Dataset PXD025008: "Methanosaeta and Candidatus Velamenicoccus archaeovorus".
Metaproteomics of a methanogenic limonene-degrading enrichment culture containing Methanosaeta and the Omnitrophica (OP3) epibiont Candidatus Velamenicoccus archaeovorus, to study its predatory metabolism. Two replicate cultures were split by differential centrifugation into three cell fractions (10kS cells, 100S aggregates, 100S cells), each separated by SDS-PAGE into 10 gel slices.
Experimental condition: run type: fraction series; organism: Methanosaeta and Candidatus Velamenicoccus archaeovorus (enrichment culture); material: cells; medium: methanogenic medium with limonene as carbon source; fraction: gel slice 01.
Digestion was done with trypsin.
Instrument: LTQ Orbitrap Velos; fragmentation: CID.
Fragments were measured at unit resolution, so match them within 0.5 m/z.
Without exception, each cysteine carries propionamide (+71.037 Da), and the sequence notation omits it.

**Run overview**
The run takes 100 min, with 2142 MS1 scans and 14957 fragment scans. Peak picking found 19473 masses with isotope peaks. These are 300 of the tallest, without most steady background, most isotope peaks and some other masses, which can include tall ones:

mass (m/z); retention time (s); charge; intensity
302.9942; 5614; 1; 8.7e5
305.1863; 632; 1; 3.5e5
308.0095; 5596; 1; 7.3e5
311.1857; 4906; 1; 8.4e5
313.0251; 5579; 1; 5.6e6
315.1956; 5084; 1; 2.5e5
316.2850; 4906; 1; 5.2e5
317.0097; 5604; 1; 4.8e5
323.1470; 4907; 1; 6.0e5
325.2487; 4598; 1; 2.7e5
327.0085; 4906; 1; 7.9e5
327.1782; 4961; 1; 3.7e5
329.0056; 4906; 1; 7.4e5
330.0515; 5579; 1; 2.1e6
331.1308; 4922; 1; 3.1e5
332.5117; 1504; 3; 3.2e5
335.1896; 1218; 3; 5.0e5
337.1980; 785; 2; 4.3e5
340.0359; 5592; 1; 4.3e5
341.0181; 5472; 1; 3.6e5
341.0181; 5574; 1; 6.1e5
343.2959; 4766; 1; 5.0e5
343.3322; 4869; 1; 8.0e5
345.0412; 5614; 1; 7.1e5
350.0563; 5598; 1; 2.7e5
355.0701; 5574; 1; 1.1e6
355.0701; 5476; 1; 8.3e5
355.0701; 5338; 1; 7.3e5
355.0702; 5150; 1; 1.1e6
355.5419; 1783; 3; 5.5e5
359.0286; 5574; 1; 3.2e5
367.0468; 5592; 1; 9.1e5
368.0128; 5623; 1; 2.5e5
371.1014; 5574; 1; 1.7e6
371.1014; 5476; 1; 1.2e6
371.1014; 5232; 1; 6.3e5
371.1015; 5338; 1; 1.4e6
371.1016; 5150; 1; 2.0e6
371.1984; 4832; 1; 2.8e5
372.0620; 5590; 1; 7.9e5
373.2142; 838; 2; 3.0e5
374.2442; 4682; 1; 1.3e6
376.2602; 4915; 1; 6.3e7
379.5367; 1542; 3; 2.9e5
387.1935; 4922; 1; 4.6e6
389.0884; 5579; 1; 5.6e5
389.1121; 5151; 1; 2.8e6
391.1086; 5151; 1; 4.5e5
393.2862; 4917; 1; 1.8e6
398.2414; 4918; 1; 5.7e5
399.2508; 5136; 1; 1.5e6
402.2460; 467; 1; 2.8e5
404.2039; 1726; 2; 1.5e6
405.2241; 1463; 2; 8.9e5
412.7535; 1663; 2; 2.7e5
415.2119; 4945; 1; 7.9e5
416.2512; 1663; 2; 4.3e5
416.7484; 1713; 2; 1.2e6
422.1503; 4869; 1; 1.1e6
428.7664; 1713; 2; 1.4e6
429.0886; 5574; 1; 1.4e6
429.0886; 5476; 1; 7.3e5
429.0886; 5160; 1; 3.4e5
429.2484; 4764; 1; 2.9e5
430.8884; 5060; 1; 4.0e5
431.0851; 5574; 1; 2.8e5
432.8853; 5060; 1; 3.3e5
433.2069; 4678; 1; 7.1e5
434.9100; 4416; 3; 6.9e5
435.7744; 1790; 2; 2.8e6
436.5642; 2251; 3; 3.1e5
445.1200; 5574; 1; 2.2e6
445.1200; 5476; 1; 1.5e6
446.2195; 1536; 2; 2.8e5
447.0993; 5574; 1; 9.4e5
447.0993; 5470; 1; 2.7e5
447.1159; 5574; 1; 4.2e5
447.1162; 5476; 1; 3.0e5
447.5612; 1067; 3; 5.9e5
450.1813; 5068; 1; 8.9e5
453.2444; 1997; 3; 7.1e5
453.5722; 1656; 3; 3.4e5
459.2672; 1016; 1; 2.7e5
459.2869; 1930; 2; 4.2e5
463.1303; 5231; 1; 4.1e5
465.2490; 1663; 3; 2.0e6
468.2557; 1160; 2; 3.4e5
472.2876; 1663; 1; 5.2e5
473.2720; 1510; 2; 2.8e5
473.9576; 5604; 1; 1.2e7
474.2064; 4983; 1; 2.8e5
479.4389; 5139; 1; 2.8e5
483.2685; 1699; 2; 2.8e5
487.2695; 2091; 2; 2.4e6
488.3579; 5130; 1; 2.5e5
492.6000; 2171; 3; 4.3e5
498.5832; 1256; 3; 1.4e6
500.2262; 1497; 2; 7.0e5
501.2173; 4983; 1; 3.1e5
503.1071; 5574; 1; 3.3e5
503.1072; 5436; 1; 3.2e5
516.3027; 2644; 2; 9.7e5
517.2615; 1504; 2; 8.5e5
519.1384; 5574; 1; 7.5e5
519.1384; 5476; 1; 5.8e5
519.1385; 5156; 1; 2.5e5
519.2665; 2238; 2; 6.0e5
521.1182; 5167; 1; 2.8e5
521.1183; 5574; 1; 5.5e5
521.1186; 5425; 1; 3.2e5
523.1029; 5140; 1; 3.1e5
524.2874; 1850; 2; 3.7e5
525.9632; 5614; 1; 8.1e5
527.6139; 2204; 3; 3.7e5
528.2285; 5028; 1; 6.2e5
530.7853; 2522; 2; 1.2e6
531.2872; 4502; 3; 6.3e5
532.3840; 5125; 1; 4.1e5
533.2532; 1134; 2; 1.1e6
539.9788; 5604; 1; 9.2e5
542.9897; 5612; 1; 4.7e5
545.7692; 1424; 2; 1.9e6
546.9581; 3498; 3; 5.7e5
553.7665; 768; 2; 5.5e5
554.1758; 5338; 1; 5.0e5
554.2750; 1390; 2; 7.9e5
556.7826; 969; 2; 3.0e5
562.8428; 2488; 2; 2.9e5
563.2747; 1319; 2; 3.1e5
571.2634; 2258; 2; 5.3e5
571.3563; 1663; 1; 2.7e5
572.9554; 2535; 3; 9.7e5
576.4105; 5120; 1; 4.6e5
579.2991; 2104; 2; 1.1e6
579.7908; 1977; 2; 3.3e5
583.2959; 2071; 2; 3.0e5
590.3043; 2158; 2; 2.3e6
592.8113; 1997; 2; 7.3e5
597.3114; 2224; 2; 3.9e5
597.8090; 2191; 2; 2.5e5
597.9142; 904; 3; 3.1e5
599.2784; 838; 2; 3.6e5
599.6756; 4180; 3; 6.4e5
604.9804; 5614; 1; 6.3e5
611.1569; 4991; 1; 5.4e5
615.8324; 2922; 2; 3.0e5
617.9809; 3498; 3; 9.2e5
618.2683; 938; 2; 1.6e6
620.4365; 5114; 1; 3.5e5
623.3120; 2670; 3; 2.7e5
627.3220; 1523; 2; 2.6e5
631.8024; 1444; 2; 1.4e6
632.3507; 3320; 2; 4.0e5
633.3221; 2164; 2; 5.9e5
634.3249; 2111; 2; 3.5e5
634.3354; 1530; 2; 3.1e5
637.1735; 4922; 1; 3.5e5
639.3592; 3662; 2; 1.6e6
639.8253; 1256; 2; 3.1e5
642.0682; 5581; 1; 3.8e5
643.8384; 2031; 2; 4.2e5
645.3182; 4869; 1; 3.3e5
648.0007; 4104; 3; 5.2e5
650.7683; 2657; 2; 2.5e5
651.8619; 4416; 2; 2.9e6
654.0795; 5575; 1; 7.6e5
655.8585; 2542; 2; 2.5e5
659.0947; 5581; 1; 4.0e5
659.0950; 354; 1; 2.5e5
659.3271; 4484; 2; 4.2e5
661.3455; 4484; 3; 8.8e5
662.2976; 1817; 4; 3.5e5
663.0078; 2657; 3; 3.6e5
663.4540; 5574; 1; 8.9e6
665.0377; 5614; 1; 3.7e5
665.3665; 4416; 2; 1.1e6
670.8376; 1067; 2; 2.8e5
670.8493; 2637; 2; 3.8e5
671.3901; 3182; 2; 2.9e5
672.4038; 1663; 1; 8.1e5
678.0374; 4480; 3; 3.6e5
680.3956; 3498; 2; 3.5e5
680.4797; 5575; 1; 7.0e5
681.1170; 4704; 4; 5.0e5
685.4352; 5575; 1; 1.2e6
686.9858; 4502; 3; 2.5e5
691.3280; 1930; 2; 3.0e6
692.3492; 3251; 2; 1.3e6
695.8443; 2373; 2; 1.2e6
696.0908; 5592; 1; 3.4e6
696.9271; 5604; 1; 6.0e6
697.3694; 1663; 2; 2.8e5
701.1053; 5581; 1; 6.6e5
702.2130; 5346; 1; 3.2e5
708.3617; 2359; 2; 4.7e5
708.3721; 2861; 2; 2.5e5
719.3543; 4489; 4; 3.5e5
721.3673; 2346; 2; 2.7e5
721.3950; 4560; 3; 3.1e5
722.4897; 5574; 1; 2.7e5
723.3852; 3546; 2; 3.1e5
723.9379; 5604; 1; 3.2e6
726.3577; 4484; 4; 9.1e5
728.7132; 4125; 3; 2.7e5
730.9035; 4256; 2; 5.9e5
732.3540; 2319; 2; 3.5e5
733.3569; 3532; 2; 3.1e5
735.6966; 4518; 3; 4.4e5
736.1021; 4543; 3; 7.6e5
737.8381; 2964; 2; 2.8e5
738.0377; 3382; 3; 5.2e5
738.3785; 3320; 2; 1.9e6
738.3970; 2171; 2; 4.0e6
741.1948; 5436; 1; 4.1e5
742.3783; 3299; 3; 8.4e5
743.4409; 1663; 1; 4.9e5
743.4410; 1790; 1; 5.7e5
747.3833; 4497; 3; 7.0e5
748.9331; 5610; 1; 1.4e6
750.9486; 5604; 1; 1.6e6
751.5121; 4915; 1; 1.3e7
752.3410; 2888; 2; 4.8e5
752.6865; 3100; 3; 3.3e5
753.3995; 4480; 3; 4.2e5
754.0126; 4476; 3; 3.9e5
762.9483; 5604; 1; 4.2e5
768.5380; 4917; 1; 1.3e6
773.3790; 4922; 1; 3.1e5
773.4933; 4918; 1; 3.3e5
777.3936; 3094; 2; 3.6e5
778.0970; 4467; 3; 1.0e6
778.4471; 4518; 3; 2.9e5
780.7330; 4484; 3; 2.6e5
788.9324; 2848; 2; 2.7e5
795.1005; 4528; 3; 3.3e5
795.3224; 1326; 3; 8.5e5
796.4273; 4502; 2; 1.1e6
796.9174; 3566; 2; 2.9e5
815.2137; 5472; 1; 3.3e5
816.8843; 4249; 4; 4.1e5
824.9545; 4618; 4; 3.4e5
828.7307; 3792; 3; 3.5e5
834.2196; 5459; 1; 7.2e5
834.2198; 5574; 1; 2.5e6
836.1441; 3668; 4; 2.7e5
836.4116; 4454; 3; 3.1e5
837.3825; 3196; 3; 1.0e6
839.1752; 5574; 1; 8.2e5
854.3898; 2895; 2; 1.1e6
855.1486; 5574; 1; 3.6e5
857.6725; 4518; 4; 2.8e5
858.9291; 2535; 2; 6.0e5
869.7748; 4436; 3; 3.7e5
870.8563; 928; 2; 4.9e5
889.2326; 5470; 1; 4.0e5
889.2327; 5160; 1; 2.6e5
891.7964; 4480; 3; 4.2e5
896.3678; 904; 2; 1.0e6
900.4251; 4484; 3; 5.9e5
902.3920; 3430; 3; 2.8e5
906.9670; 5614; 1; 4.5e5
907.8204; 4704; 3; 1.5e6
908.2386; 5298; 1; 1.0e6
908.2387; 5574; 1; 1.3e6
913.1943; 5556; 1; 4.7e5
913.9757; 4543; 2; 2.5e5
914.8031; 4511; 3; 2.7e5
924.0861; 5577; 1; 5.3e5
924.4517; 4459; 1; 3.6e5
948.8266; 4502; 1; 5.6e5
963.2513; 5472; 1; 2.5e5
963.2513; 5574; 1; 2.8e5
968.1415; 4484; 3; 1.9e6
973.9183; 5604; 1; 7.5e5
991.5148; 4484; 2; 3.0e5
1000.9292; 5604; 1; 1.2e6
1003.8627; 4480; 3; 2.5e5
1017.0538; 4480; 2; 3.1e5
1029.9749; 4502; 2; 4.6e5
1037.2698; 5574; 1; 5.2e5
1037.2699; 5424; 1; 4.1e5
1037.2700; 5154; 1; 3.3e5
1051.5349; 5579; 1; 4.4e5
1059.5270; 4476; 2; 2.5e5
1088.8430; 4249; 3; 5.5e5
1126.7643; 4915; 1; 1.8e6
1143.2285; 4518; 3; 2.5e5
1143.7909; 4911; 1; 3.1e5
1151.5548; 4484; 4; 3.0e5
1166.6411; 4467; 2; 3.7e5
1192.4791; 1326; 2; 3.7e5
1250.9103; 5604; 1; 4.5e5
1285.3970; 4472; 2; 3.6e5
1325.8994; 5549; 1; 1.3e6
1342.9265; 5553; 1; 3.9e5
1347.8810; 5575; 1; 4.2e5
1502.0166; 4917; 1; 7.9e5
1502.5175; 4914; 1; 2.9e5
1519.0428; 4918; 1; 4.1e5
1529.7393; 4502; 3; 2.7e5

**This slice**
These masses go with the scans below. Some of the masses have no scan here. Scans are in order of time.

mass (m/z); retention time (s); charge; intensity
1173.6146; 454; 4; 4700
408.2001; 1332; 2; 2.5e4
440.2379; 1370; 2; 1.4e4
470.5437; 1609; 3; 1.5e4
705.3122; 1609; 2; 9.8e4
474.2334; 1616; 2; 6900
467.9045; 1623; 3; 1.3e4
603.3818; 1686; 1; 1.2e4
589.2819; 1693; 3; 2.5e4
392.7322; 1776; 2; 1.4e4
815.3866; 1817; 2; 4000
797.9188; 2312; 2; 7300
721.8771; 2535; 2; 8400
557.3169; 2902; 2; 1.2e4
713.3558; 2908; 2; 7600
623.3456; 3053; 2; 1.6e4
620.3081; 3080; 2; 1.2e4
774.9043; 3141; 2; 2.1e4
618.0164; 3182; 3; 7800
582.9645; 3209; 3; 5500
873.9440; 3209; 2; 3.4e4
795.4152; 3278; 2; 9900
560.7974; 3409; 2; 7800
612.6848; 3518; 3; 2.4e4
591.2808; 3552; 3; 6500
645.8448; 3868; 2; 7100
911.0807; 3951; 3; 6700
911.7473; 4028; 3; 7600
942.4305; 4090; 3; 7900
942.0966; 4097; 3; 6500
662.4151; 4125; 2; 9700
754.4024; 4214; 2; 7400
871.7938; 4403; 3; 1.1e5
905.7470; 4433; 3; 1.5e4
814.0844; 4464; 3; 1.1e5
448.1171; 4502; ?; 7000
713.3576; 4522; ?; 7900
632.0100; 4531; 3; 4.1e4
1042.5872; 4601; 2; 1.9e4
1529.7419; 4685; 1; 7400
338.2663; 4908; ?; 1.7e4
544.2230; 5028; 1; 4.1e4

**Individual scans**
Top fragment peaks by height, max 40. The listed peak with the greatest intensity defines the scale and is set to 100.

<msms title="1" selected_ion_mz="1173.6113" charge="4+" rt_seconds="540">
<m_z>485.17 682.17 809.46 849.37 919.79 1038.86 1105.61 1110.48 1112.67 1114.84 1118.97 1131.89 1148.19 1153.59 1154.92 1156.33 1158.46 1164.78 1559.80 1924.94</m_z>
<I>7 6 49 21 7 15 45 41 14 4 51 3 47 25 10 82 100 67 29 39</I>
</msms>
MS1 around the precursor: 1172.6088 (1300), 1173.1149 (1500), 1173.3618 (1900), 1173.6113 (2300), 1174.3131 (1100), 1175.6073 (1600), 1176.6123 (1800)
ID: no reliable match

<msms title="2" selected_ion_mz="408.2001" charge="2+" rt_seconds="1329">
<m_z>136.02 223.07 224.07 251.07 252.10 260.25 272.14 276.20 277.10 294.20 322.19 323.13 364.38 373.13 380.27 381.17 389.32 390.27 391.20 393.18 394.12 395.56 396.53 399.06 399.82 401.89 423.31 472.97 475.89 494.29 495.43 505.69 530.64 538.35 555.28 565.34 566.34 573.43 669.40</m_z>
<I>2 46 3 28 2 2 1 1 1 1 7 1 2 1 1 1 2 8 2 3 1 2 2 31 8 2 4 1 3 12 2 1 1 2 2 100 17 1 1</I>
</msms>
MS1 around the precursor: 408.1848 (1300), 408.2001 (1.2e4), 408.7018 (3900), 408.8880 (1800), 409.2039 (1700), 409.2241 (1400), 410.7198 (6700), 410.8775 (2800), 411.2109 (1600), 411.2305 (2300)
ID: SYAAFEK
Reliability: almost certain
Peak assignments: [(423.31, "y3"), (494.29, "y4"), (565.34, "y5"), (251.07, "b2"), (322.19, "b3"), (393.18, "b4"), (223.07, "a2"), (399.06, "parent-H2O++"), (495.43, "y4 iso1"), (566.34, "y5 iso1")]

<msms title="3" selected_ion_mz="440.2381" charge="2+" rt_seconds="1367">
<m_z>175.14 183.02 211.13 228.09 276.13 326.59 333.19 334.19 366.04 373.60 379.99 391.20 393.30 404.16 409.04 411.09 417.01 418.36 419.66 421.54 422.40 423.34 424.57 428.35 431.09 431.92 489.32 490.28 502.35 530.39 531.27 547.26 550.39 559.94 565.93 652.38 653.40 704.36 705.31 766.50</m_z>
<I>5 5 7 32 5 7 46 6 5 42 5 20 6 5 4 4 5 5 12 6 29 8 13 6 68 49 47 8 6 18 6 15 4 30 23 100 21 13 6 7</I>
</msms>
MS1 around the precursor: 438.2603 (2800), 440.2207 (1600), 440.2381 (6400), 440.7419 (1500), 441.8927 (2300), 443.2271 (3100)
ID: LNYGVGTR
Reliability: almost certain
Peak assignments: [(175.14, "y1"), (276.13, "y2"), (333.19, "y3"), (489.32, "y5"), (652.38, "y6"), (766.50, "y7"), (228.09, "b2"), (391.20, "b3"), (547.26, "b5"), (211.13, "b2-NH3"), (431.09, "parent-H2O++"), (490.28, "y5 iso1"), (653.40, "y6 iso1")]

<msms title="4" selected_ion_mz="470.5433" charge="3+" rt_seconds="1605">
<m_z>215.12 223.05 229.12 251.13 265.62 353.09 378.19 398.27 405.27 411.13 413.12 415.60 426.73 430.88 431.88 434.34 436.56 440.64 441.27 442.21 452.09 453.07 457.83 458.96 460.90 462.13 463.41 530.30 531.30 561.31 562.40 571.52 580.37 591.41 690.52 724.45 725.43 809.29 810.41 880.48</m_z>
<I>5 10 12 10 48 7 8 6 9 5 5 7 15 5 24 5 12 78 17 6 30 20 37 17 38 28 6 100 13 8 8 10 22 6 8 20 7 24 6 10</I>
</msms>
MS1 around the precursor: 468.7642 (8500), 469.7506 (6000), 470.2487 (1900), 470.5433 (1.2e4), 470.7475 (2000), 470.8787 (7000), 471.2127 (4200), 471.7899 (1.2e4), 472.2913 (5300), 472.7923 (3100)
ID: SYESIDNAPEER
Reliability: highly likely
Peak assignments: [(530.30, "y4"), (265.62, "y4++"), (415.60, "y7++"), (251.13, "b2"), (809.29, "b7"), (405.27, "b7++"), (880.48, "b8"), (440.64, "b8++"), (463.41, "y8-H2O++"), (571.52, "y10-H2O++"), (431.88, "b8-H2O++"), (223.05, "a2"), (580.37, "b5 or y10++"), (531.30, "y4 iso1"), (810.41, "b7 iso1")]

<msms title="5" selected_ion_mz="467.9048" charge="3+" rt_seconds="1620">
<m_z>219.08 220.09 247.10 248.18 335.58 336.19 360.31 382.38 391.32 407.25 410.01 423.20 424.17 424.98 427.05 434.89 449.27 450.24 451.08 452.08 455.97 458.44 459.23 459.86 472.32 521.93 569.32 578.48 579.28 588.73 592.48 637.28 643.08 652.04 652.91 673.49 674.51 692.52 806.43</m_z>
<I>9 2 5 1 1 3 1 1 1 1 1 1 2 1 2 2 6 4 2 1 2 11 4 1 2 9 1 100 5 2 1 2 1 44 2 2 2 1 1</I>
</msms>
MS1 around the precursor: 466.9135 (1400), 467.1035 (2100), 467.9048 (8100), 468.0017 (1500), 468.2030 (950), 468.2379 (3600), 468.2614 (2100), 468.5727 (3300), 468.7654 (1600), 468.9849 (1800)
ID: VFLVHGDEEQTK
Reliability: almost certain
Peak assignments: [(472.32, "y8++"), (521.93, "y9++"), (578.48, "y10++"), (652.04, "y11++"), (247.10, "b2"), (449.27, "b8++"), (219.08, "a2")]

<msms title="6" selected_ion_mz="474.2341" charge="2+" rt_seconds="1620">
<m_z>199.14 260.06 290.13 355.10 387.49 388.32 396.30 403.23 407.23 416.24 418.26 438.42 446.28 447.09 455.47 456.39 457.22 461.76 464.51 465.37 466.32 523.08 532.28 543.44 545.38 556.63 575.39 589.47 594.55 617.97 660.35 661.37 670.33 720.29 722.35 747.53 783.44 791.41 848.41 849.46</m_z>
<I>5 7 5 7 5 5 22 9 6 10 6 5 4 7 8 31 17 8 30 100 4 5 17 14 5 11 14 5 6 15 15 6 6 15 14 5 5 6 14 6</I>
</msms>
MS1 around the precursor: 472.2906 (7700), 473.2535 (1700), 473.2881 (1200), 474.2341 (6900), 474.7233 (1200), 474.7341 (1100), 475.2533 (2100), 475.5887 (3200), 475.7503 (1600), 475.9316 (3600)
ID: VGMQELDR
Reliability: almost certain
Peak assignments: [(290.13, "y2"), (403.23, "y3"), (532.28, "y4"), (660.35, "y5"), (791.41, "y6"), (396.30, "y6++"), (848.41, "y7"), (416.24, "b4"), (545.38, "b5"), (260.06, "a3"), (465.37, "parent-H2O++"), (661.37, "y5 iso1"), (849.46, "y7 iso1")]

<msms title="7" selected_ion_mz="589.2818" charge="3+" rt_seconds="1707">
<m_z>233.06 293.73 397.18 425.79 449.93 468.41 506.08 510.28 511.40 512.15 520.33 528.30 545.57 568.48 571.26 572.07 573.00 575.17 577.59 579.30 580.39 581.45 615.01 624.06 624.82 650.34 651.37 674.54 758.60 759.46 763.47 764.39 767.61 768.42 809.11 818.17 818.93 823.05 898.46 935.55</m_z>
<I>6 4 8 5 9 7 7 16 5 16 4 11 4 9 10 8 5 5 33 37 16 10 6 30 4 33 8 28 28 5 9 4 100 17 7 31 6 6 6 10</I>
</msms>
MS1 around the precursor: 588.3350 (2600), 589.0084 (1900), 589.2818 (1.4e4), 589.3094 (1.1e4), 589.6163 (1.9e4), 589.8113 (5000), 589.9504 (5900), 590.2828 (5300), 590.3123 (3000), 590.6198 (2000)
ID: MTWTPHNPGGTPPTSGK
Reliability: almost certain
Peak assignments: [(293.73, "y6++"), (898.46, "y10"), (449.93, "y10++"), (575.17, "y12++"), (624.06, "y13++"), (674.54, "y14++"), (767.61, "y15++"), (818.17, "y16++"), (233.06, "b2"), (520.33, "b4"), (758.60, "y15-H2O++"), (512.15, "y15+++ or b9++")]

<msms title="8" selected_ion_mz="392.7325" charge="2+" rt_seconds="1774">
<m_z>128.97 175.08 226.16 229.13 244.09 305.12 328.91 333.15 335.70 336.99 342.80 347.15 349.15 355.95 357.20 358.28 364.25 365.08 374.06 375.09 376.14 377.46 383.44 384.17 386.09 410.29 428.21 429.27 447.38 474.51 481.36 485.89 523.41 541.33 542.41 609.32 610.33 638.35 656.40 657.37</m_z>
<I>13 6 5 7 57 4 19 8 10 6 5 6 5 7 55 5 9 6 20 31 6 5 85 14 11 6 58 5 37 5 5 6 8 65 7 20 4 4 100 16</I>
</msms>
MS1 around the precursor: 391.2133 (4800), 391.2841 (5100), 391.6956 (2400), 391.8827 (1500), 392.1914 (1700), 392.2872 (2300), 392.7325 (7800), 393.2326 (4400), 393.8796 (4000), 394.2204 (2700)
ID: GADLALPK
Reliability: almost certain
Peak assignments: [(541.33, "y5"), (656.40, "y6"), (328.91, "y6++"), (364.25, "y7++"), (128.97, "b2"), (244.09, "y2 or b3"), (357.20, "y3 or b4"), (428.21, "y4 or b5"), (523.41, "b6-H2O or y5-H2O"), (383.44, "parent-H2O++"), (542.41, "y5 iso1"), (657.37, "y6 iso1")]

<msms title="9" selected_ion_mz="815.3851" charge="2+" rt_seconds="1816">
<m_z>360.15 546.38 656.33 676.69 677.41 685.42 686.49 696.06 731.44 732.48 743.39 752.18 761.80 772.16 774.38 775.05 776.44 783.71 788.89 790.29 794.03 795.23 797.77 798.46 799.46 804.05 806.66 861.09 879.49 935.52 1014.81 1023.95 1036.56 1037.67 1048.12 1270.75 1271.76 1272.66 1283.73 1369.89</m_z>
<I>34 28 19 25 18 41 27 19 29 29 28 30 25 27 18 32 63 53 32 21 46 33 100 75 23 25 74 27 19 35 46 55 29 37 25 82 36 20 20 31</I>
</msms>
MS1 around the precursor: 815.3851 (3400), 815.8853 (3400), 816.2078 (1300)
ID: M(+15.99)IVSM(+15.99)TGFGQAQAEK
Reliability: almost certain
Peak assignments: [(546.38, "y5"), (731.44, "y7"), (935.52, "y9"), (1036.56, "y10"), (1270.75, "y12"), (1369.89, "y13"), (685.42, "y13++"), (360.15, "b3"), (752.18, "b7"), (1283.73, "b12"), (656.33, "y6-H2O"), (677.41, "b6-H2O"), (806.66, "parent-H2O++"), (1271.76, "y12 iso1")]

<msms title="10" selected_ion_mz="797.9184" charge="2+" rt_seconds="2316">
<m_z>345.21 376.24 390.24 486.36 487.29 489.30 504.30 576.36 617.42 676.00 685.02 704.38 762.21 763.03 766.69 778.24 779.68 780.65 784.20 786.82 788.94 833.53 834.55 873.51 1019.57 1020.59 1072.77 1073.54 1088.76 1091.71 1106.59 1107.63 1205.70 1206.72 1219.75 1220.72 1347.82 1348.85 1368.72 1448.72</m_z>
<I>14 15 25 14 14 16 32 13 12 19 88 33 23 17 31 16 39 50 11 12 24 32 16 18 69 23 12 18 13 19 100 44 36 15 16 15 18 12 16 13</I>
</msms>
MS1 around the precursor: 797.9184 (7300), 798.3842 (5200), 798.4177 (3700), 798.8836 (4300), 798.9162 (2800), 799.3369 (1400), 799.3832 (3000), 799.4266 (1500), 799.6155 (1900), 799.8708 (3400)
ID: ILYVSGEESIQQTK
Reliability: almost certain
Peak assignments: [(376.24, "y3"), (504.30, "y4"), (617.42, "y5"), (704.38, "y6"), (833.53, "y7"), (1019.57, "y9"), (1106.59, "y10"), (1205.70, "y11"), (1368.72, "y12"), (685.02, "y12++"), (390.24, "b3"), (489.30, "b4"), (576.36, "b5"), (1091.71, "b10"), (1219.75, "b11"), (1347.82, "b12"), (1448.72, "b13"), (486.36, "y4-H2O"), (676.00, "y12-H2O++"), (873.51, "b8-H2O"), (1073.54, "b10-H2O"), (788.94, "parent-H2O++"), (834.55, "y7 iso1"), (1020.59, "y9 iso1"), (1107.63, "y10 iso1"), (1206.72, "y11 iso1"), (1220.72, "b11 iso1"), (1348.85, "b12 iso1")]

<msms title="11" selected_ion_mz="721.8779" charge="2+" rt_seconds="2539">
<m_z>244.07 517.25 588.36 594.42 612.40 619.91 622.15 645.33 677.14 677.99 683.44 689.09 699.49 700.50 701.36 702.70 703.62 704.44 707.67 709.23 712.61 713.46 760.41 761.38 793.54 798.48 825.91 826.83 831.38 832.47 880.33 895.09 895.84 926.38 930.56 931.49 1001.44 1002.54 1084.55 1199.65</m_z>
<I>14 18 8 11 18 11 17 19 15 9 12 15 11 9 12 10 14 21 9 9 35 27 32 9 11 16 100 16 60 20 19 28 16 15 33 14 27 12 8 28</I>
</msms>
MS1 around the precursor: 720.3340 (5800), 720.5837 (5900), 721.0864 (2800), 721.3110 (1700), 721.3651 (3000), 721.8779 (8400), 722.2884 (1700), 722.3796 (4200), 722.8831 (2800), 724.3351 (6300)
ID: LSLQAVADGAGTDPK
Reliability: almost certain
Peak assignments: [(244.07, "y2"), (517.25, "y5"), (588.36, "y6"), (645.33, "y7"), (760.41, "y8"), (831.38, "y9"), (930.56, "y10"), (1001.44, "y11"), (612.40, "b6"), (683.44, "b7"), (798.48, "b8"), (926.38, "b10"), (1084.55, "b12"), (1199.65, "b13"), (594.42, "b6-H2O"), (712.61, "parent-H2O++"), (761.38, "y8 iso1"), (832.47, "y9 iso1"), (931.49, "y10 iso1"), (1002.54, "y11 iso1")]

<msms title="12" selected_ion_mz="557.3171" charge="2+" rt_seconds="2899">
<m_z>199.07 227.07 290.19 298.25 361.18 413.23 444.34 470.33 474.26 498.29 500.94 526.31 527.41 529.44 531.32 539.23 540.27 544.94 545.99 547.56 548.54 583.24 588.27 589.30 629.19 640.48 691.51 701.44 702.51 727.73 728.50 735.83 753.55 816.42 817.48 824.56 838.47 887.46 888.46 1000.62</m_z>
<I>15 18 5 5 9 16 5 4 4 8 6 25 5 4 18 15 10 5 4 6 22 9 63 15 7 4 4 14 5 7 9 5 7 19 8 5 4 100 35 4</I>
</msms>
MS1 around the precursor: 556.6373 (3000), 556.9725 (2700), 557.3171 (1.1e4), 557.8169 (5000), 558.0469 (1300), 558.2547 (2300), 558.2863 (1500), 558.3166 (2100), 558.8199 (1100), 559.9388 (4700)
ID: IIADLGGLADR
Reliability: almost certain
Peak assignments: [(290.19, "y2"), (361.18, "y3"), (474.26, "y4"), (531.32, "y5"), (588.27, "y6"), (701.44, "y7"), (816.42, "y8"), (887.46, "y9"), (444.34, "y9++"), (1000.62, "y10"), (500.94, "y10++"), (227.07, "b2"), (298.25, "b3"), (413.23, "b4"), (526.31, "b5"), (583.24, "b6"), (640.48, "b7"), (753.55, "b8"), (824.56, "b9"), (199.07, "a2"), (498.29, "a5"), (548.54, "parent-H2O++"), (527.41, "b5 iso1"), (589.30, "y6 iso1"), (702.51, "y7 iso1"), (817.48, "y8 iso1"), (888.46, "y9 iso1")]

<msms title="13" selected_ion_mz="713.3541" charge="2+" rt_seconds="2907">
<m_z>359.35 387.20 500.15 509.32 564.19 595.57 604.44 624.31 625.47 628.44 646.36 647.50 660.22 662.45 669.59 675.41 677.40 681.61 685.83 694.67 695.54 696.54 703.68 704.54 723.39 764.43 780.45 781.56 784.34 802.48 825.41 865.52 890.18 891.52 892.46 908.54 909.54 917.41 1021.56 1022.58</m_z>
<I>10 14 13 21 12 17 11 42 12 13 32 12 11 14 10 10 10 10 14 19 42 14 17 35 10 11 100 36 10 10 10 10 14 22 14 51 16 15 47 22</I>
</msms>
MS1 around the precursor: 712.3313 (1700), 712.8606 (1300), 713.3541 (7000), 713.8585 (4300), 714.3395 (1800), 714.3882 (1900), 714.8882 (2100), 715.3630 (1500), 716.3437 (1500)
ID: MSSVLQGVDTNFK
Reliability: almost certain
Peak assignments: [(509.32, "y4"), (624.31, "y5"), (723.39, "y6"), (780.45, "y7"), (908.54, "y8"), (1021.56, "y9"), (604.44, "y11++"), (646.36, "b6"), (802.48, "b8"), (917.41, "b9"), (387.20, "b4-H2O"), (628.44, "b6-H2O"), (675.41, "a7"), (704.54, "parent-H2O++"), (625.47, "y5 iso1"), (647.50, "b6 iso1"), (781.56, "y7 iso1"), (909.54, "y8 iso1"), (1022.58, "y9 iso1")]

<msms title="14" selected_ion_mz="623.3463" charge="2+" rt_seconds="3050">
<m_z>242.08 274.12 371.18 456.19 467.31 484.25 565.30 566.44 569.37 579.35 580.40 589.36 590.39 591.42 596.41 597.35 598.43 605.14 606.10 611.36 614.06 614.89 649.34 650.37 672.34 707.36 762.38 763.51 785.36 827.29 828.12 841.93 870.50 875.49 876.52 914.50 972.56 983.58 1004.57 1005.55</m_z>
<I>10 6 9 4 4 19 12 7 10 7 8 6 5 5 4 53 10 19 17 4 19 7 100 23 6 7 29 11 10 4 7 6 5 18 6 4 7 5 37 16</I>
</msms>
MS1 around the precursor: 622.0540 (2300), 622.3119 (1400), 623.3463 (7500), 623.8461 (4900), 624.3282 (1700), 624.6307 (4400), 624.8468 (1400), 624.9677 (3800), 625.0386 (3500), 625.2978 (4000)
ID: LQELLPYDVR
Reliability: almost certain
Peak assignments: [(274.12, "y2"), (649.34, "y5"), (762.38, "y6"), (875.49, "y7"), (1004.57, "y8"), (242.08, "b2"), (371.18, "b3"), (484.25, "b4"), (597.35, "b5"), (972.56, "b8"), (467.31, "b4-NH3"), (579.35, "b5-H2O"), (580.40, "b5-NH3"), (456.19, "a4"), (569.37, "a5"), (598.43, "b5 iso1"), (650.37, "y5 iso1"), (763.51, "y6 iso1"), (876.52, "y7 iso1"), (1005.55, "y8 iso1")]

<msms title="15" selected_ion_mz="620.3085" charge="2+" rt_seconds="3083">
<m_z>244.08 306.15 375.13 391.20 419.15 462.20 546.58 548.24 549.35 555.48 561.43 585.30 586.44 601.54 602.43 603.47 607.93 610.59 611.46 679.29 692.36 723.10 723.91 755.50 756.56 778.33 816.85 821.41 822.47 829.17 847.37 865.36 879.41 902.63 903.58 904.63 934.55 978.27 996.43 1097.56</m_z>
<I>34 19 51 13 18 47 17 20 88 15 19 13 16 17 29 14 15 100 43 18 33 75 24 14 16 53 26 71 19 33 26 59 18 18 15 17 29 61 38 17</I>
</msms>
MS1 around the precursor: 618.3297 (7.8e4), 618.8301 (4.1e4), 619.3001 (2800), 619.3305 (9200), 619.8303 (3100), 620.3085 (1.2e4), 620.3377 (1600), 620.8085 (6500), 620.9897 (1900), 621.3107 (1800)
ID: AAYLEMVSMPK
Reliability: almost certain
Peak assignments: [(244.08, "y2"), (375.13, "y3"), (462.20, "y4"), (561.43, "y5"), (692.36, "y6"), (821.41, "y7"), (934.55, "y8"), (1097.56, "y9"), (549.35, "y9++"), (306.15, "b3"), (419.15, "b4"), (548.24, "b5"), (679.29, "b6"), (778.33, "b7"), (865.36, "b8"), (996.43, "b9"), (847.37, "b8-H2O"), (391.20, "a4"), (822.47, "y7 iso1")]

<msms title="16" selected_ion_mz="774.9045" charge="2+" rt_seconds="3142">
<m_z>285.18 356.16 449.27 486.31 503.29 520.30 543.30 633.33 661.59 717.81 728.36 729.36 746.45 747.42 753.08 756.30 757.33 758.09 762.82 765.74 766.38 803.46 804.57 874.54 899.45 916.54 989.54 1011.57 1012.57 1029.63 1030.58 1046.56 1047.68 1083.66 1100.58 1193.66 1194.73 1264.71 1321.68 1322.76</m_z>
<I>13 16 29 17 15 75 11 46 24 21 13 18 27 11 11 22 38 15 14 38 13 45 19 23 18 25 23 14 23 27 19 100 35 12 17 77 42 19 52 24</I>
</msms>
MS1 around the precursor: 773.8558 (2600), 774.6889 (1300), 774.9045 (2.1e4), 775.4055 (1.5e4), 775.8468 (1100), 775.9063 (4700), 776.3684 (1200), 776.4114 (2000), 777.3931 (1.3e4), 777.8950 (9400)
ID: NLGAFGDAGLIATNSK
Reliability: almost certain
Peak assignments: [(449.27, "y4"), (520.30, "y5"), (633.33, "y6"), (746.45, "y7"), (803.46, "y8"), (874.54, "y9"), (989.54, "y10"), (1046.56, "y11"), (1193.66, "y12"), (1264.71, "y13"), (1321.68, "y14"), (661.59, "y14++"), (285.18, "b3"), (356.16, "b4"), (503.29, "b5"), (916.54, "b10"), (1029.63, "b11"), (1100.58, "b12"), (486.31, "b5-NH3"), (543.30, "b6-NH3"), (728.36, "b8-H2O"), (729.36, "b8-NH3"), (899.45, "b10-NH3"), (1011.57, "b11-H2O"), (1012.57, "b11-NH3"), (1083.66, "b12-NH3"), (765.74, "parent-H2O++"), (747.42, "y7 iso1"), (804.57, "y8 iso1"), (1030.58, "b11 iso1"), (1047.68, "y11 iso1"), (1194.73, "y12 iso1"), (1322.76, "y14 iso1")]

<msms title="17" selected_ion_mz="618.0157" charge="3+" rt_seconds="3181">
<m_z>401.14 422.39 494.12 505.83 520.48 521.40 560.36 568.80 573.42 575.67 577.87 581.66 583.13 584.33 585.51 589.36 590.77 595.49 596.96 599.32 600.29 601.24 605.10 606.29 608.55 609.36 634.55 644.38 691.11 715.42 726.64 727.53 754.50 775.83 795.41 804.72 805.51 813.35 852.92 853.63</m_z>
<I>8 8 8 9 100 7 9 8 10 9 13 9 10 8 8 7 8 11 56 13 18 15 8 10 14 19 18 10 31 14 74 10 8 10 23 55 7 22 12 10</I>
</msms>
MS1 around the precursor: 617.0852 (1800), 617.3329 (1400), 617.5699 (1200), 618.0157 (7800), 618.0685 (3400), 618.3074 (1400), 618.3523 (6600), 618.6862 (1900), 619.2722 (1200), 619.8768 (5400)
ID: M(+15.99)PGVAILDPVKAGEVAIR
Reliability: almost certain
Peak assignments: [(644.38, "y6"), (715.42, "y7"), (422.39, "y8++"), (520.48, "y10++"), (577.87, "y11++"), (634.55, "y12++"), (691.11, "y13++"), (726.64, "y14++"), (775.83, "y15++"), (804.72, "y16++"), (852.92, "y17++"), (401.14, "b4"), (585.51, "b6"), (813.35, "b8"), (605.10, "b12++"), (795.41, "b8-H2O or y16-H2O++")]

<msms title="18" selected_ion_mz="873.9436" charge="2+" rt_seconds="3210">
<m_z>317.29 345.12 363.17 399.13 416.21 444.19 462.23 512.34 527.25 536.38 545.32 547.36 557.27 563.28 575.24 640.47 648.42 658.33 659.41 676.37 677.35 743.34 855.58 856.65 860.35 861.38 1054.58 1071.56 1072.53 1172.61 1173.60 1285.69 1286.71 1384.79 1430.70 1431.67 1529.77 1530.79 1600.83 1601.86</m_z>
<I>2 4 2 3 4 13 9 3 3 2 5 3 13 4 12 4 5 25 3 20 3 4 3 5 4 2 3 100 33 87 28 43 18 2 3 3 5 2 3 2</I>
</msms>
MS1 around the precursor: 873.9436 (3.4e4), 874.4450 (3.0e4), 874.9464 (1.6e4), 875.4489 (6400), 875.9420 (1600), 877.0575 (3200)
ID: GGFTVITPNGGENWVAK
Reliability: almost certain
Peak assignments: [(317.29, "y3"), (860.35, "y8"), (1071.56, "y10"), (536.38, "y10++"), (1172.61, "y11"), (1285.69, "y12"), (1384.79, "y13"), (743.34, "y14++"), (363.17, "b4"), (462.23, "b5"), (575.24, "b6"), (676.37, "b7"), (1430.70, "b14"), (1529.77, "b15"), (1600.83, "b16"), (1054.58, "y10-NH3"), (527.25, "y10-H2O++"), (345.12, "b4-H2O"), (444.19, "b5-H2O"), (557.27, "b6-H2O"), (658.33, "b7-H2O"), (547.36, "a6"), (648.42, "a7"), (659.41, "b7-H2O iso1"), (677.35, "b7 iso1"), (861.38, "y8 iso1"), (1072.53, "y10 iso1"), (1173.60, "y11 iso1"), (1286.71, "y12 iso1"), (1431.67, "b14 iso1"), (1530.79, "b15 iso1"), (1601.86, "b16 iso1")]

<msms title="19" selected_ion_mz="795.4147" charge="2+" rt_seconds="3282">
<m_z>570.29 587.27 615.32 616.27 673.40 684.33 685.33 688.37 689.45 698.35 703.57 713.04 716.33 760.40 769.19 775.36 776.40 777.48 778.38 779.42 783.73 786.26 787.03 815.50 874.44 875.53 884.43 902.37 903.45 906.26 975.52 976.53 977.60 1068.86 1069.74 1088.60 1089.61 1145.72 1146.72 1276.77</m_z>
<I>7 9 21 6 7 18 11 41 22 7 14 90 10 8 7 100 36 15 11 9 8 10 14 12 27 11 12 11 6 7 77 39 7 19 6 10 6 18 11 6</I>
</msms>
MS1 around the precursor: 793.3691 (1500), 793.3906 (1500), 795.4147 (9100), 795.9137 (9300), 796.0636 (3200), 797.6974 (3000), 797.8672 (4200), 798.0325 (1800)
ID: LAEMGITVSGDELVR
Reliability: almost certain
Peak assignments: [(688.37, "y6"), (775.36, "y7"), (874.44, "y8"), (975.52, "y9"), (1088.60, "y10"), (1145.72, "y11"), (1276.77, "y12"), (703.57, "y13++"), (615.32, "b6"), (716.33, "b7"), (815.50, "b8"), (902.37, "b9"), (698.35, "b7-H2O"), (884.43, "b9-H2O"), (587.27, "a6"), (786.26, "parent-H2O++"), (616.27, "b6 iso1"), (689.45, "y6 iso1"), (776.40, "y7 iso1"), (875.53, "y8 iso1"), (903.45, "b9 iso1"), (976.53, "y9 iso1"), (1089.61, "y10 iso1"), (1146.72, "y11 iso1")]

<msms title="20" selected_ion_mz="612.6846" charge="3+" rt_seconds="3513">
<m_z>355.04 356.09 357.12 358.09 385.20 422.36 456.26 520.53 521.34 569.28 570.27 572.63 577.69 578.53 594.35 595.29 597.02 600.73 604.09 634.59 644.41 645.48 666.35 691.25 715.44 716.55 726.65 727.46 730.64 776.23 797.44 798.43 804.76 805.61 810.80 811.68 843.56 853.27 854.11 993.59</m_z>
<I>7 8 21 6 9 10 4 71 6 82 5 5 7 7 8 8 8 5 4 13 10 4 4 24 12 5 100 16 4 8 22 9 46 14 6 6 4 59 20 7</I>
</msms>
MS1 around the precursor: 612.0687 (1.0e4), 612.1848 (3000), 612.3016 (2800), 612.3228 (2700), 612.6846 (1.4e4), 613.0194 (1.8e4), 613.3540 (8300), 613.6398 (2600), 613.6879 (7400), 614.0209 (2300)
Compared with scan 17, this peptide measures about 15.99 Da lighter. Shared peaks include that scan's y8++, y10++, y12++, y13++, y14++, y15++, y16++ and y17++. Moved by the same mass, divided by the ion's charge: that scan's b4 to 385.20, b8 to 797.44, b12++ to 597.02.
ID: MPGVAILDPVKAGEVAIR
Reliability: almost certain
Peak assignments: [(644.41, "y6"), (715.44, "y7"), (843.56, "y8"), (422.36, "y8++"), (520.53, "y10++"), (634.59, "y12++"), (691.25, "y13++"), (726.65, "y14++"), (776.23, "y15++"), (804.76, "y16++"), (853.27, "y17++"), (385.20, "b4"), (456.26, "b5"), (797.44, "b8"), (993.59, "b10"), (597.02, "b12++"), (569.28, "b6 or y17+++"), (645.48, "y6 iso1"), (716.55, "y7 iso1"), (798.43, "b8 iso1")]

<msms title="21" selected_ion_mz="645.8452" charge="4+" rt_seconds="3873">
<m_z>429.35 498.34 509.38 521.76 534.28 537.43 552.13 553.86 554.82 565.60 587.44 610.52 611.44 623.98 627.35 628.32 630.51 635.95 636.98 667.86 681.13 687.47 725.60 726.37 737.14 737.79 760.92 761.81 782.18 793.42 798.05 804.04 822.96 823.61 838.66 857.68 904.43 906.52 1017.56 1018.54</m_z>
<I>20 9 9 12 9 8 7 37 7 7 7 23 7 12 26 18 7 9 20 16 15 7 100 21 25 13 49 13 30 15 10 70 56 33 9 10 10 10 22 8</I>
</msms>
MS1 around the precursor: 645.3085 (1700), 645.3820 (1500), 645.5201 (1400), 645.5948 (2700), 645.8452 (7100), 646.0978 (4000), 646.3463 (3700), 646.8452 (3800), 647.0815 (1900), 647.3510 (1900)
ID: LGEAYKLELIDDIPDEKVSIYR via the M+1 peak
Reliability: almost certain
Peak assignments: [(553.86, "y9++"), (610.52, "y10++"), (667.86, "y11++"), (725.60, "y12++"), (782.18, "y13++"), (521.76, "y13+++"), (838.66, "y14++"), (760.92, "y19+++"), (804.04, "y20+++"), (822.96, "y21+++"), (534.28, "b5"), (904.43, "b8"), (1017.56, "b9"), (509.38, "b9++"), (565.60, "b10++"), (681.13, "b12++"), (737.14, "y18+++ or b13++"), (1018.54, "b9 iso1")]

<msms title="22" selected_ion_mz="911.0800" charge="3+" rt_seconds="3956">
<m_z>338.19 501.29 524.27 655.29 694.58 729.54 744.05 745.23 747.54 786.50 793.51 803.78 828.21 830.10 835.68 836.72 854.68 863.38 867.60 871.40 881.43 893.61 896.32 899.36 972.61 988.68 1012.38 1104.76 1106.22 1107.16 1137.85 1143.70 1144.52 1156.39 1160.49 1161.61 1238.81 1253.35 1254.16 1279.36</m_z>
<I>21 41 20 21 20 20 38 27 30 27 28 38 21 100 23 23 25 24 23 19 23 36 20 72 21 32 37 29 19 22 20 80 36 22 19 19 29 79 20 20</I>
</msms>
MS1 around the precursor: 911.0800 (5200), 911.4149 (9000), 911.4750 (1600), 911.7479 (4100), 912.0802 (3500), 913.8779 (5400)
ID: IIPGANSEELTIFDANM(+15.99)EDMGEYR
Reliability: highly likely
Peak assignments: [(338.19, "y2"), (524.27, "y4"), (655.29, "y5"), (899.36, "y7"), (1160.49, "y9"), (747.54, "y12++"), (803.78, "y13++"), (854.68, "y14++"), (1253.35, "y22++"), (1238.81, "b12"), (786.50, "b15++"), (1104.76, "b20++"), (1279.36, "b23++"), (881.43, "y7-H2O"), (972.61, "b18-H2O++")]

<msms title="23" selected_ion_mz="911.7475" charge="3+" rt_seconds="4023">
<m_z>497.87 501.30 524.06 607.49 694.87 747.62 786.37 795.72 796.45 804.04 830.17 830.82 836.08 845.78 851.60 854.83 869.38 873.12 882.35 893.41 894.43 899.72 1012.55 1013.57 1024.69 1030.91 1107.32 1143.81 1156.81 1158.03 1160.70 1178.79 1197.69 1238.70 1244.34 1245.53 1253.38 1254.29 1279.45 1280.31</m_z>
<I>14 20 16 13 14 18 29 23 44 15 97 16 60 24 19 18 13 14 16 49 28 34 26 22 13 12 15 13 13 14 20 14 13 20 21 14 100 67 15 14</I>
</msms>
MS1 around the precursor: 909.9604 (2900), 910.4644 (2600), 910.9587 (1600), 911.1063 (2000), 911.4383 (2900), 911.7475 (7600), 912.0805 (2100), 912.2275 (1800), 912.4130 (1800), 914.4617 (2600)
ID: IIPGANSEELTIFDANM(+15.99)EDMGEYR via the M+2 peak
Reliability: about even
Competing matches: IIPGANSEELTIFDANMEDM(+15.99)GEYR via the M+2 peak [about even]
The peaks do not settle the modification site.
Peak assignments, taking the likeliest candidate: [(899.72, "y7"), (1160.70, "y9"), (747.62, "y12++"), (804.04, "y13++"), (854.83, "y14++"), (1253.38, "y22++"), (1024.69, "b10"), (1238.70, "b12"), (1197.69, "b22++"), (1279.45, "b23++"), (1244.34, "y22-H2O++"), (893.41, "b9-H2O"), (894.43, "b9-H2O iso1")]

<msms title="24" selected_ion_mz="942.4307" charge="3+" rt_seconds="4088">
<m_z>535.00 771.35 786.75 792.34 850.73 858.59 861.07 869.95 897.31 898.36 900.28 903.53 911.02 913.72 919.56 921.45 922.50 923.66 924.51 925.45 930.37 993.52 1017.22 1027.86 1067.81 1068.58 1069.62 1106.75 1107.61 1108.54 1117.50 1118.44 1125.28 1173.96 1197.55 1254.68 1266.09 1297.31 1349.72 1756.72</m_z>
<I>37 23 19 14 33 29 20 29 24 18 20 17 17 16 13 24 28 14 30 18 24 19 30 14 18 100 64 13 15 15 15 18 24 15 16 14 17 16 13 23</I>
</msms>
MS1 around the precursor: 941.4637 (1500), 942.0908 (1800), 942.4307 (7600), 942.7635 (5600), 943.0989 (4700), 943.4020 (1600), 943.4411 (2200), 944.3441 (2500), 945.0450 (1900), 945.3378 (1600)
ID: GCEGATTTFSVQAESSEPLSYQWFK via the M+1 peak
Reliability: highly likely
Peak assignments: [(771.35, "y5"), (1068.58, "y8"), (535.00, "y8++"), (1197.55, "y9"), (786.75, "y13++"), (850.73, "y14++"), (900.28, "y15++"), (1017.22, "y17++"), (1067.81, "y18++"), (1118.44, "y19++"), (1297.31, "y23++"), (792.34, "b8"), (1756.72, "b17"), (1027.86, "b20++"), (1266.09, "b23++"), (921.45, "b9-H2O"), (869.95, "b17-H2O++"), (1069.62, "y8 iso1")]

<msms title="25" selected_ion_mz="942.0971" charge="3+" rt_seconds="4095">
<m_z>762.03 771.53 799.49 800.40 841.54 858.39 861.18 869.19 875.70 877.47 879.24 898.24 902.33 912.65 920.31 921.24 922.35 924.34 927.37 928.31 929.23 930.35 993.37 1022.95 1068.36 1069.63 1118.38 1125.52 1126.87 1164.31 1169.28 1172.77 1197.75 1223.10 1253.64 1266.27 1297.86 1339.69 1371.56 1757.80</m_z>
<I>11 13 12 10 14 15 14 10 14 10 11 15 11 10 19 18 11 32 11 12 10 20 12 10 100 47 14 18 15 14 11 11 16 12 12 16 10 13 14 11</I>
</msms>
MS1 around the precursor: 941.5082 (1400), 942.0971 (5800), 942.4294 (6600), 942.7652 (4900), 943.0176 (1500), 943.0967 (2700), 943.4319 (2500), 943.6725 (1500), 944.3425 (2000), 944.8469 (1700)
ID: GCEGATTTFSVQAESSEPLSYQWFK
Reliability: highly likely
Peak assignments: [(771.53, "y5"), (858.39, "y6"), (1068.36, "y8"), (1197.75, "y9"), (1371.56, "y11"), (1118.38, "y19++"), (1125.52, "b11"), (1253.64, "b12"), (879.24, "b17++"), (927.37, "b18++"), (1266.27, "b23++"), (1339.69, "b24++"), (762.03, "b15-H2O++"), (1164.31, "b22-H2O++"), (841.54, "y14-H2O++ or y6-NH3")]

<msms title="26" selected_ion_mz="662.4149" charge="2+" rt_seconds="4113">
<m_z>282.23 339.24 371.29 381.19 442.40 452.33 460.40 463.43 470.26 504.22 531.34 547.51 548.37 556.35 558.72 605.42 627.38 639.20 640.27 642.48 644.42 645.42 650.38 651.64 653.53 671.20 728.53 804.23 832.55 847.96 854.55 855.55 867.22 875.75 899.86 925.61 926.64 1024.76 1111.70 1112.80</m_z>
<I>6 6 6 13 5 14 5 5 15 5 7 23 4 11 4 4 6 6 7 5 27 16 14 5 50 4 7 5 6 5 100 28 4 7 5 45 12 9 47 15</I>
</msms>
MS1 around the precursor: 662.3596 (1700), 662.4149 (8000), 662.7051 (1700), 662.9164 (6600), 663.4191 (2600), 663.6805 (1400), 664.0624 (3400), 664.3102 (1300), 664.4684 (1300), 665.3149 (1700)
ID: VLSVAPLLAEAIK
Reliability: almost certain
Peak assignments: [(460.40, "y4"), (531.34, "y5"), (644.42, "y6"), (854.55, "y8"), (925.61, "y9"), (463.43, "y9++"), (1024.76, "y10"), (1111.70, "y11"), (556.35, "y11++"), (470.26, "b5"), (627.38, "y6-NH3"), (547.51, "y11-H2O++"), (282.23, "b3-H2O"), (381.19, "b4-H2O"), (452.33, "b5-H2O"), (371.29, "a4"), (653.53, "parent-H2O++"), (855.55, "y8 iso1"), (926.64, "y9 iso1"), (1112.80, "y11 iso1")]

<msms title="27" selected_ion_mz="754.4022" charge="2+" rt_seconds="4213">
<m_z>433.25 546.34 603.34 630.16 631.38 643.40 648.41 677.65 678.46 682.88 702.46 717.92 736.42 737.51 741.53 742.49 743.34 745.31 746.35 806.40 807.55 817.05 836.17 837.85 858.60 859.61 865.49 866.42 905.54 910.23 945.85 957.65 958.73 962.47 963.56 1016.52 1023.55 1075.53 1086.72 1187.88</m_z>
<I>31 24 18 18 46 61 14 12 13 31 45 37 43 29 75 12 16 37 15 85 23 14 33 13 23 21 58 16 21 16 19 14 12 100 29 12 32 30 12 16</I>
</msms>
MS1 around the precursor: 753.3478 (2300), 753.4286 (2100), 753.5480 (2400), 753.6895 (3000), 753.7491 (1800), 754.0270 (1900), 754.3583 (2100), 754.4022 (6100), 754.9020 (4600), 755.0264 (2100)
ID: VFWIGVYPGLDNK
Reliability: almost certain
Peak assignments: [(643.40, "y6"), (806.40, "y7"), (905.54, "y8"), (962.47, "y9"), (1075.53, "y10"), (631.38, "y11++"), (433.25, "b3"), (603.34, "b5"), (702.46, "b6"), (865.49, "b7"), (546.34, "y5 or b4"), (745.31, "parent-H2O++"), (807.55, "y7 iso1"), (866.42, "b7 iso1"), (963.56, "y9 iso1")]

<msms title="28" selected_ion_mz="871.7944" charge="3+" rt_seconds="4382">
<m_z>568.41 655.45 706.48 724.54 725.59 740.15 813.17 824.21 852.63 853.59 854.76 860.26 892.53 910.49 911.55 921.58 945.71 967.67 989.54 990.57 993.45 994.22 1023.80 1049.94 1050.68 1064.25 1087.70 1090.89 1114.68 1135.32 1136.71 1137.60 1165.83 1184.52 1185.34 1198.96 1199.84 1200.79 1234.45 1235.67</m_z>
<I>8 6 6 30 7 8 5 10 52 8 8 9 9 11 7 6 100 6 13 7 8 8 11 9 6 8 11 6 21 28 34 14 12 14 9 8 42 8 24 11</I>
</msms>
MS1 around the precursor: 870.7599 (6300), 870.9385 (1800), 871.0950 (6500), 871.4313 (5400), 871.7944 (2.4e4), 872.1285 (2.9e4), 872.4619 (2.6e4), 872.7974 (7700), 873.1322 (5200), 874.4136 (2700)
ID: VLGLHVATPVFDGASENEVKEMLR via the M+2 peak
Reliability: about even
Peak assignments: [(1234.45, "y10"), (1199.84, "y22++"), (854.76, "b17++"), (1023.80, "b20-H2O++")]

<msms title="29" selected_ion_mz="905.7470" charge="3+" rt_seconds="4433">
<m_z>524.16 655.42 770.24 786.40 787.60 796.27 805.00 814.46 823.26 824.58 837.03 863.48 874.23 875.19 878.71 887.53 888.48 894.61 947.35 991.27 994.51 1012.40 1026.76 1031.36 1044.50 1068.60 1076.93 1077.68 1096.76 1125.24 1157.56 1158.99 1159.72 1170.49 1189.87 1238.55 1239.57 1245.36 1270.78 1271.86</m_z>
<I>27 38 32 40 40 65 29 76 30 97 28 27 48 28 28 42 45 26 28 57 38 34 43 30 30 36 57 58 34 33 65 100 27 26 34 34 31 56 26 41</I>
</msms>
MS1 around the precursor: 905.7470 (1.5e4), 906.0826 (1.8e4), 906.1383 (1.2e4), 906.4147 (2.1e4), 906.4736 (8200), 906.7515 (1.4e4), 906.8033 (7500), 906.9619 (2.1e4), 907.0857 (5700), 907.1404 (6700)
Relative to scan 22, the neutral mass is about 16.00 Da lighter. Shared peaks include that scan's b12, b15++, y4 and y5. Shifted by that mass, divided by the ion's charge: scan 22's b20++ to 1096.76, y13++ to 796.27, y22++ to 1245.36.
ID: IIPGANSEELTIFDANMEDMGEYR
Reliability: highly likely
Peak assignments: [(524.16, "y4"), (655.42, "y5"), (770.24, "y6"), (796.27, "y13++"), (1245.36, "y22++"), (1238.55, "b12"), (786.40, "b15++"), (1096.76, "b20++"), (1125.24, "b21++"), (1189.87, "b22++"), (1270.78, "b23++"), (1239.57, "b12 iso1")]

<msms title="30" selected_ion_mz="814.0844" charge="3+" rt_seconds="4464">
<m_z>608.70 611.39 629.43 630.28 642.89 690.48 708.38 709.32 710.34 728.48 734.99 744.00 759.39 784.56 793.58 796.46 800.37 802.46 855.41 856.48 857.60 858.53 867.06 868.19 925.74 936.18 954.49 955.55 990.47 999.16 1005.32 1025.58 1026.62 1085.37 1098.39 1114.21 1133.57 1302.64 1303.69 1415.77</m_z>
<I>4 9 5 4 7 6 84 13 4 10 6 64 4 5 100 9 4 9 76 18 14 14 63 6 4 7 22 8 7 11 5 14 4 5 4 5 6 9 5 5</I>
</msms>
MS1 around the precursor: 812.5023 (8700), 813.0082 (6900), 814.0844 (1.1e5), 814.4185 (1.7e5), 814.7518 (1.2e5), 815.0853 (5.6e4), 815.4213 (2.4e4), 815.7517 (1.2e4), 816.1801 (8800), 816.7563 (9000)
ID: VTAPLFVEGETSAIAVFPSSDFR
Reliability: highly likely
Peak assignments: [(708.38, "y6"), (855.41, "y7"), (954.49, "y8"), (1025.58, "y9"), (1085.37, "y20++"), (629.43, "b6"), (728.48, "b7"), (1302.64, "b13"), (1415.77, "b14"), (744.00, "b15++"), (793.58, "b16++"), (867.06, "b17++"), (1133.57, "b22++"), (642.89, "b13-H2O++"), (734.99, "b15-H2O++"), (611.39, "y5 or b6-H2O"), (709.32, "y6 iso1"), (856.48, "y7 iso1"), (955.55, "y8 iso1"), (1026.62, "y9 iso1"), (1303.69, "b13 iso1")]

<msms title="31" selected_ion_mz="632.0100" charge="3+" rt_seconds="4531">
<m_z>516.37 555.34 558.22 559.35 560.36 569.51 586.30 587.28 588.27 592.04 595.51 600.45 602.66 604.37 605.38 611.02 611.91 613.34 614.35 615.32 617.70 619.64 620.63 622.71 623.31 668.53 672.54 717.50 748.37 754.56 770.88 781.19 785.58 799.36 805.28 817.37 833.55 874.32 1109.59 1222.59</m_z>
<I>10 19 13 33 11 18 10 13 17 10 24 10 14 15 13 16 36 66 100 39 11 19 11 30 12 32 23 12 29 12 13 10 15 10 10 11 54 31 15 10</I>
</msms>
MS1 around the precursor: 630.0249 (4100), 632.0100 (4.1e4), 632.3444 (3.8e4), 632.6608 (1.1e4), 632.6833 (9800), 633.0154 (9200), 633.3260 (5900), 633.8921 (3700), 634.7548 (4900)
ID: DLGISEHDLELIGELLK
Reliability: almost certain
Peak assignments: [(559.35, "y5"), (672.54, "y6"), (785.58, "y7"), (748.37, "y13++"), (805.28, "y14++"), (833.55, "y15++"), (1109.59, "b10"), (555.34, "b10++"), (1222.59, "b11"), (611.91, "b11++"), (668.53, "b12++"), (874.32, "b16++"), (560.36, "y5 iso1")]

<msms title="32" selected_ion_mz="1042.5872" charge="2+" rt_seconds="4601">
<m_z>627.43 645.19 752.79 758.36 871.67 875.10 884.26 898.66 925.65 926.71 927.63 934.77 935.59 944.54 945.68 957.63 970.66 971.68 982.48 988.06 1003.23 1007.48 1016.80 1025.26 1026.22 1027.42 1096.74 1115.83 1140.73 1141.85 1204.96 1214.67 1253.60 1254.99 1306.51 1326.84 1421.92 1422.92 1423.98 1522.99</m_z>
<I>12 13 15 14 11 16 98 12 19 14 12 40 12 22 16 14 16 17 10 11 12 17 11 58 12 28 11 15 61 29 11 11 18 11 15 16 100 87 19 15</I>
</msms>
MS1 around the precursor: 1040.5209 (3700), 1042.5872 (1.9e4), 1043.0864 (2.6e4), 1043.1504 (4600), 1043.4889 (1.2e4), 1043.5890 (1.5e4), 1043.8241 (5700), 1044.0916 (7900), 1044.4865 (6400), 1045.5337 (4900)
ID: TDTPFTPAIGIVIALNEALK
Reliability: highly likely
Peak assignments: [(758.36, "y7"), (871.67, "y8"), (970.66, "y9"), (1140.73, "y11"), (627.43, "y12++"), (1421.92, "y14"), (1522.99, "y15"), (884.26, "y17++"), (934.77, "y18++"), (944.54, "b9"), (1326.84, "b13"), (945.68, "b9 iso1"), (1141.85, "y11 iso1"), (1422.92, "y14 iso1")]

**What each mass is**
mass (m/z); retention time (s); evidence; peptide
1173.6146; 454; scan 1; unknown
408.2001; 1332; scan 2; SYAAFEK
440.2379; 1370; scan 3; LNYGVGTR
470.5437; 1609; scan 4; SYESIDNAPEER
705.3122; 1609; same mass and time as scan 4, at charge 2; SYESIDNAPEER
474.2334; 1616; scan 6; VGMQELDR
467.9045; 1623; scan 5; VFLVHGDEEQTK
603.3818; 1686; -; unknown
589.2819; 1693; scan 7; MTWTPHNPGGTPPTSGK
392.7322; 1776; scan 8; GADLALPK
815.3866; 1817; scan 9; M(+15.99)IVSM(+15.99)TGFGQAQAEK
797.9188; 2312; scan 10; ILYVSGEESIQQTK
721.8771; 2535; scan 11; LSLQAVADGAGTDPK
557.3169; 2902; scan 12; IIADLGGLADR
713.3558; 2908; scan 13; MSSVLQGVDTNFK
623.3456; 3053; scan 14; LQELLPYDVR
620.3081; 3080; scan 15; AAYLEMVSMPK
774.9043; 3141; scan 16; NLGAFGDAGLIATNSK
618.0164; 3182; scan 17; M(+15.99)PGVAILDPVKAGEVAIR
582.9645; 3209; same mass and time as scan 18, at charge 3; GGFTVITPNGGENWVAK
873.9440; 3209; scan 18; GGFTVITPNGGENWVAK
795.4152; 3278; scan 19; LAEMGITVSGDELVR
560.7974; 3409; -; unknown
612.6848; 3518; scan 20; MPGVAILDPVKAGEVAIR
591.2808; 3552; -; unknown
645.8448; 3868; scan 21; LGEAYKLELIDDIPDEKVSIYR via the M+1 peak
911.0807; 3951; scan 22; IIPGANSEELTIFDANM(+15.99)EDMGEYR
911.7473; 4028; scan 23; IIPGANSEELTIFDANM(+15.99)EDMGEYR via the M+2 peak (site uncertain)
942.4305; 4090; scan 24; GCEGATTTFSVQAESSEPLSYQWFK via the M+1 peak
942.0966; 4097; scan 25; GCEGATTTFSVQAESSEPLSYQWFK
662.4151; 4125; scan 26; VLSVAPLLAEAIK
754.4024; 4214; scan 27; VFWIGVYPGLDNK
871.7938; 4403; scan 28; VLGLHVATPVFDGASENEVKEMLR via the M+2 peak (uncertain)
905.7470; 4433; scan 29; IIPGANSEELTIFDANMEDMGEYR
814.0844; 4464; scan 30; VTAPLFVEGETSAIAVFPSSDFR
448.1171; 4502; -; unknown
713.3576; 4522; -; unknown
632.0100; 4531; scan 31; DLGISEHDLELIGELLK
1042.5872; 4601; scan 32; TDTPFTPAIGIVIALNEALK
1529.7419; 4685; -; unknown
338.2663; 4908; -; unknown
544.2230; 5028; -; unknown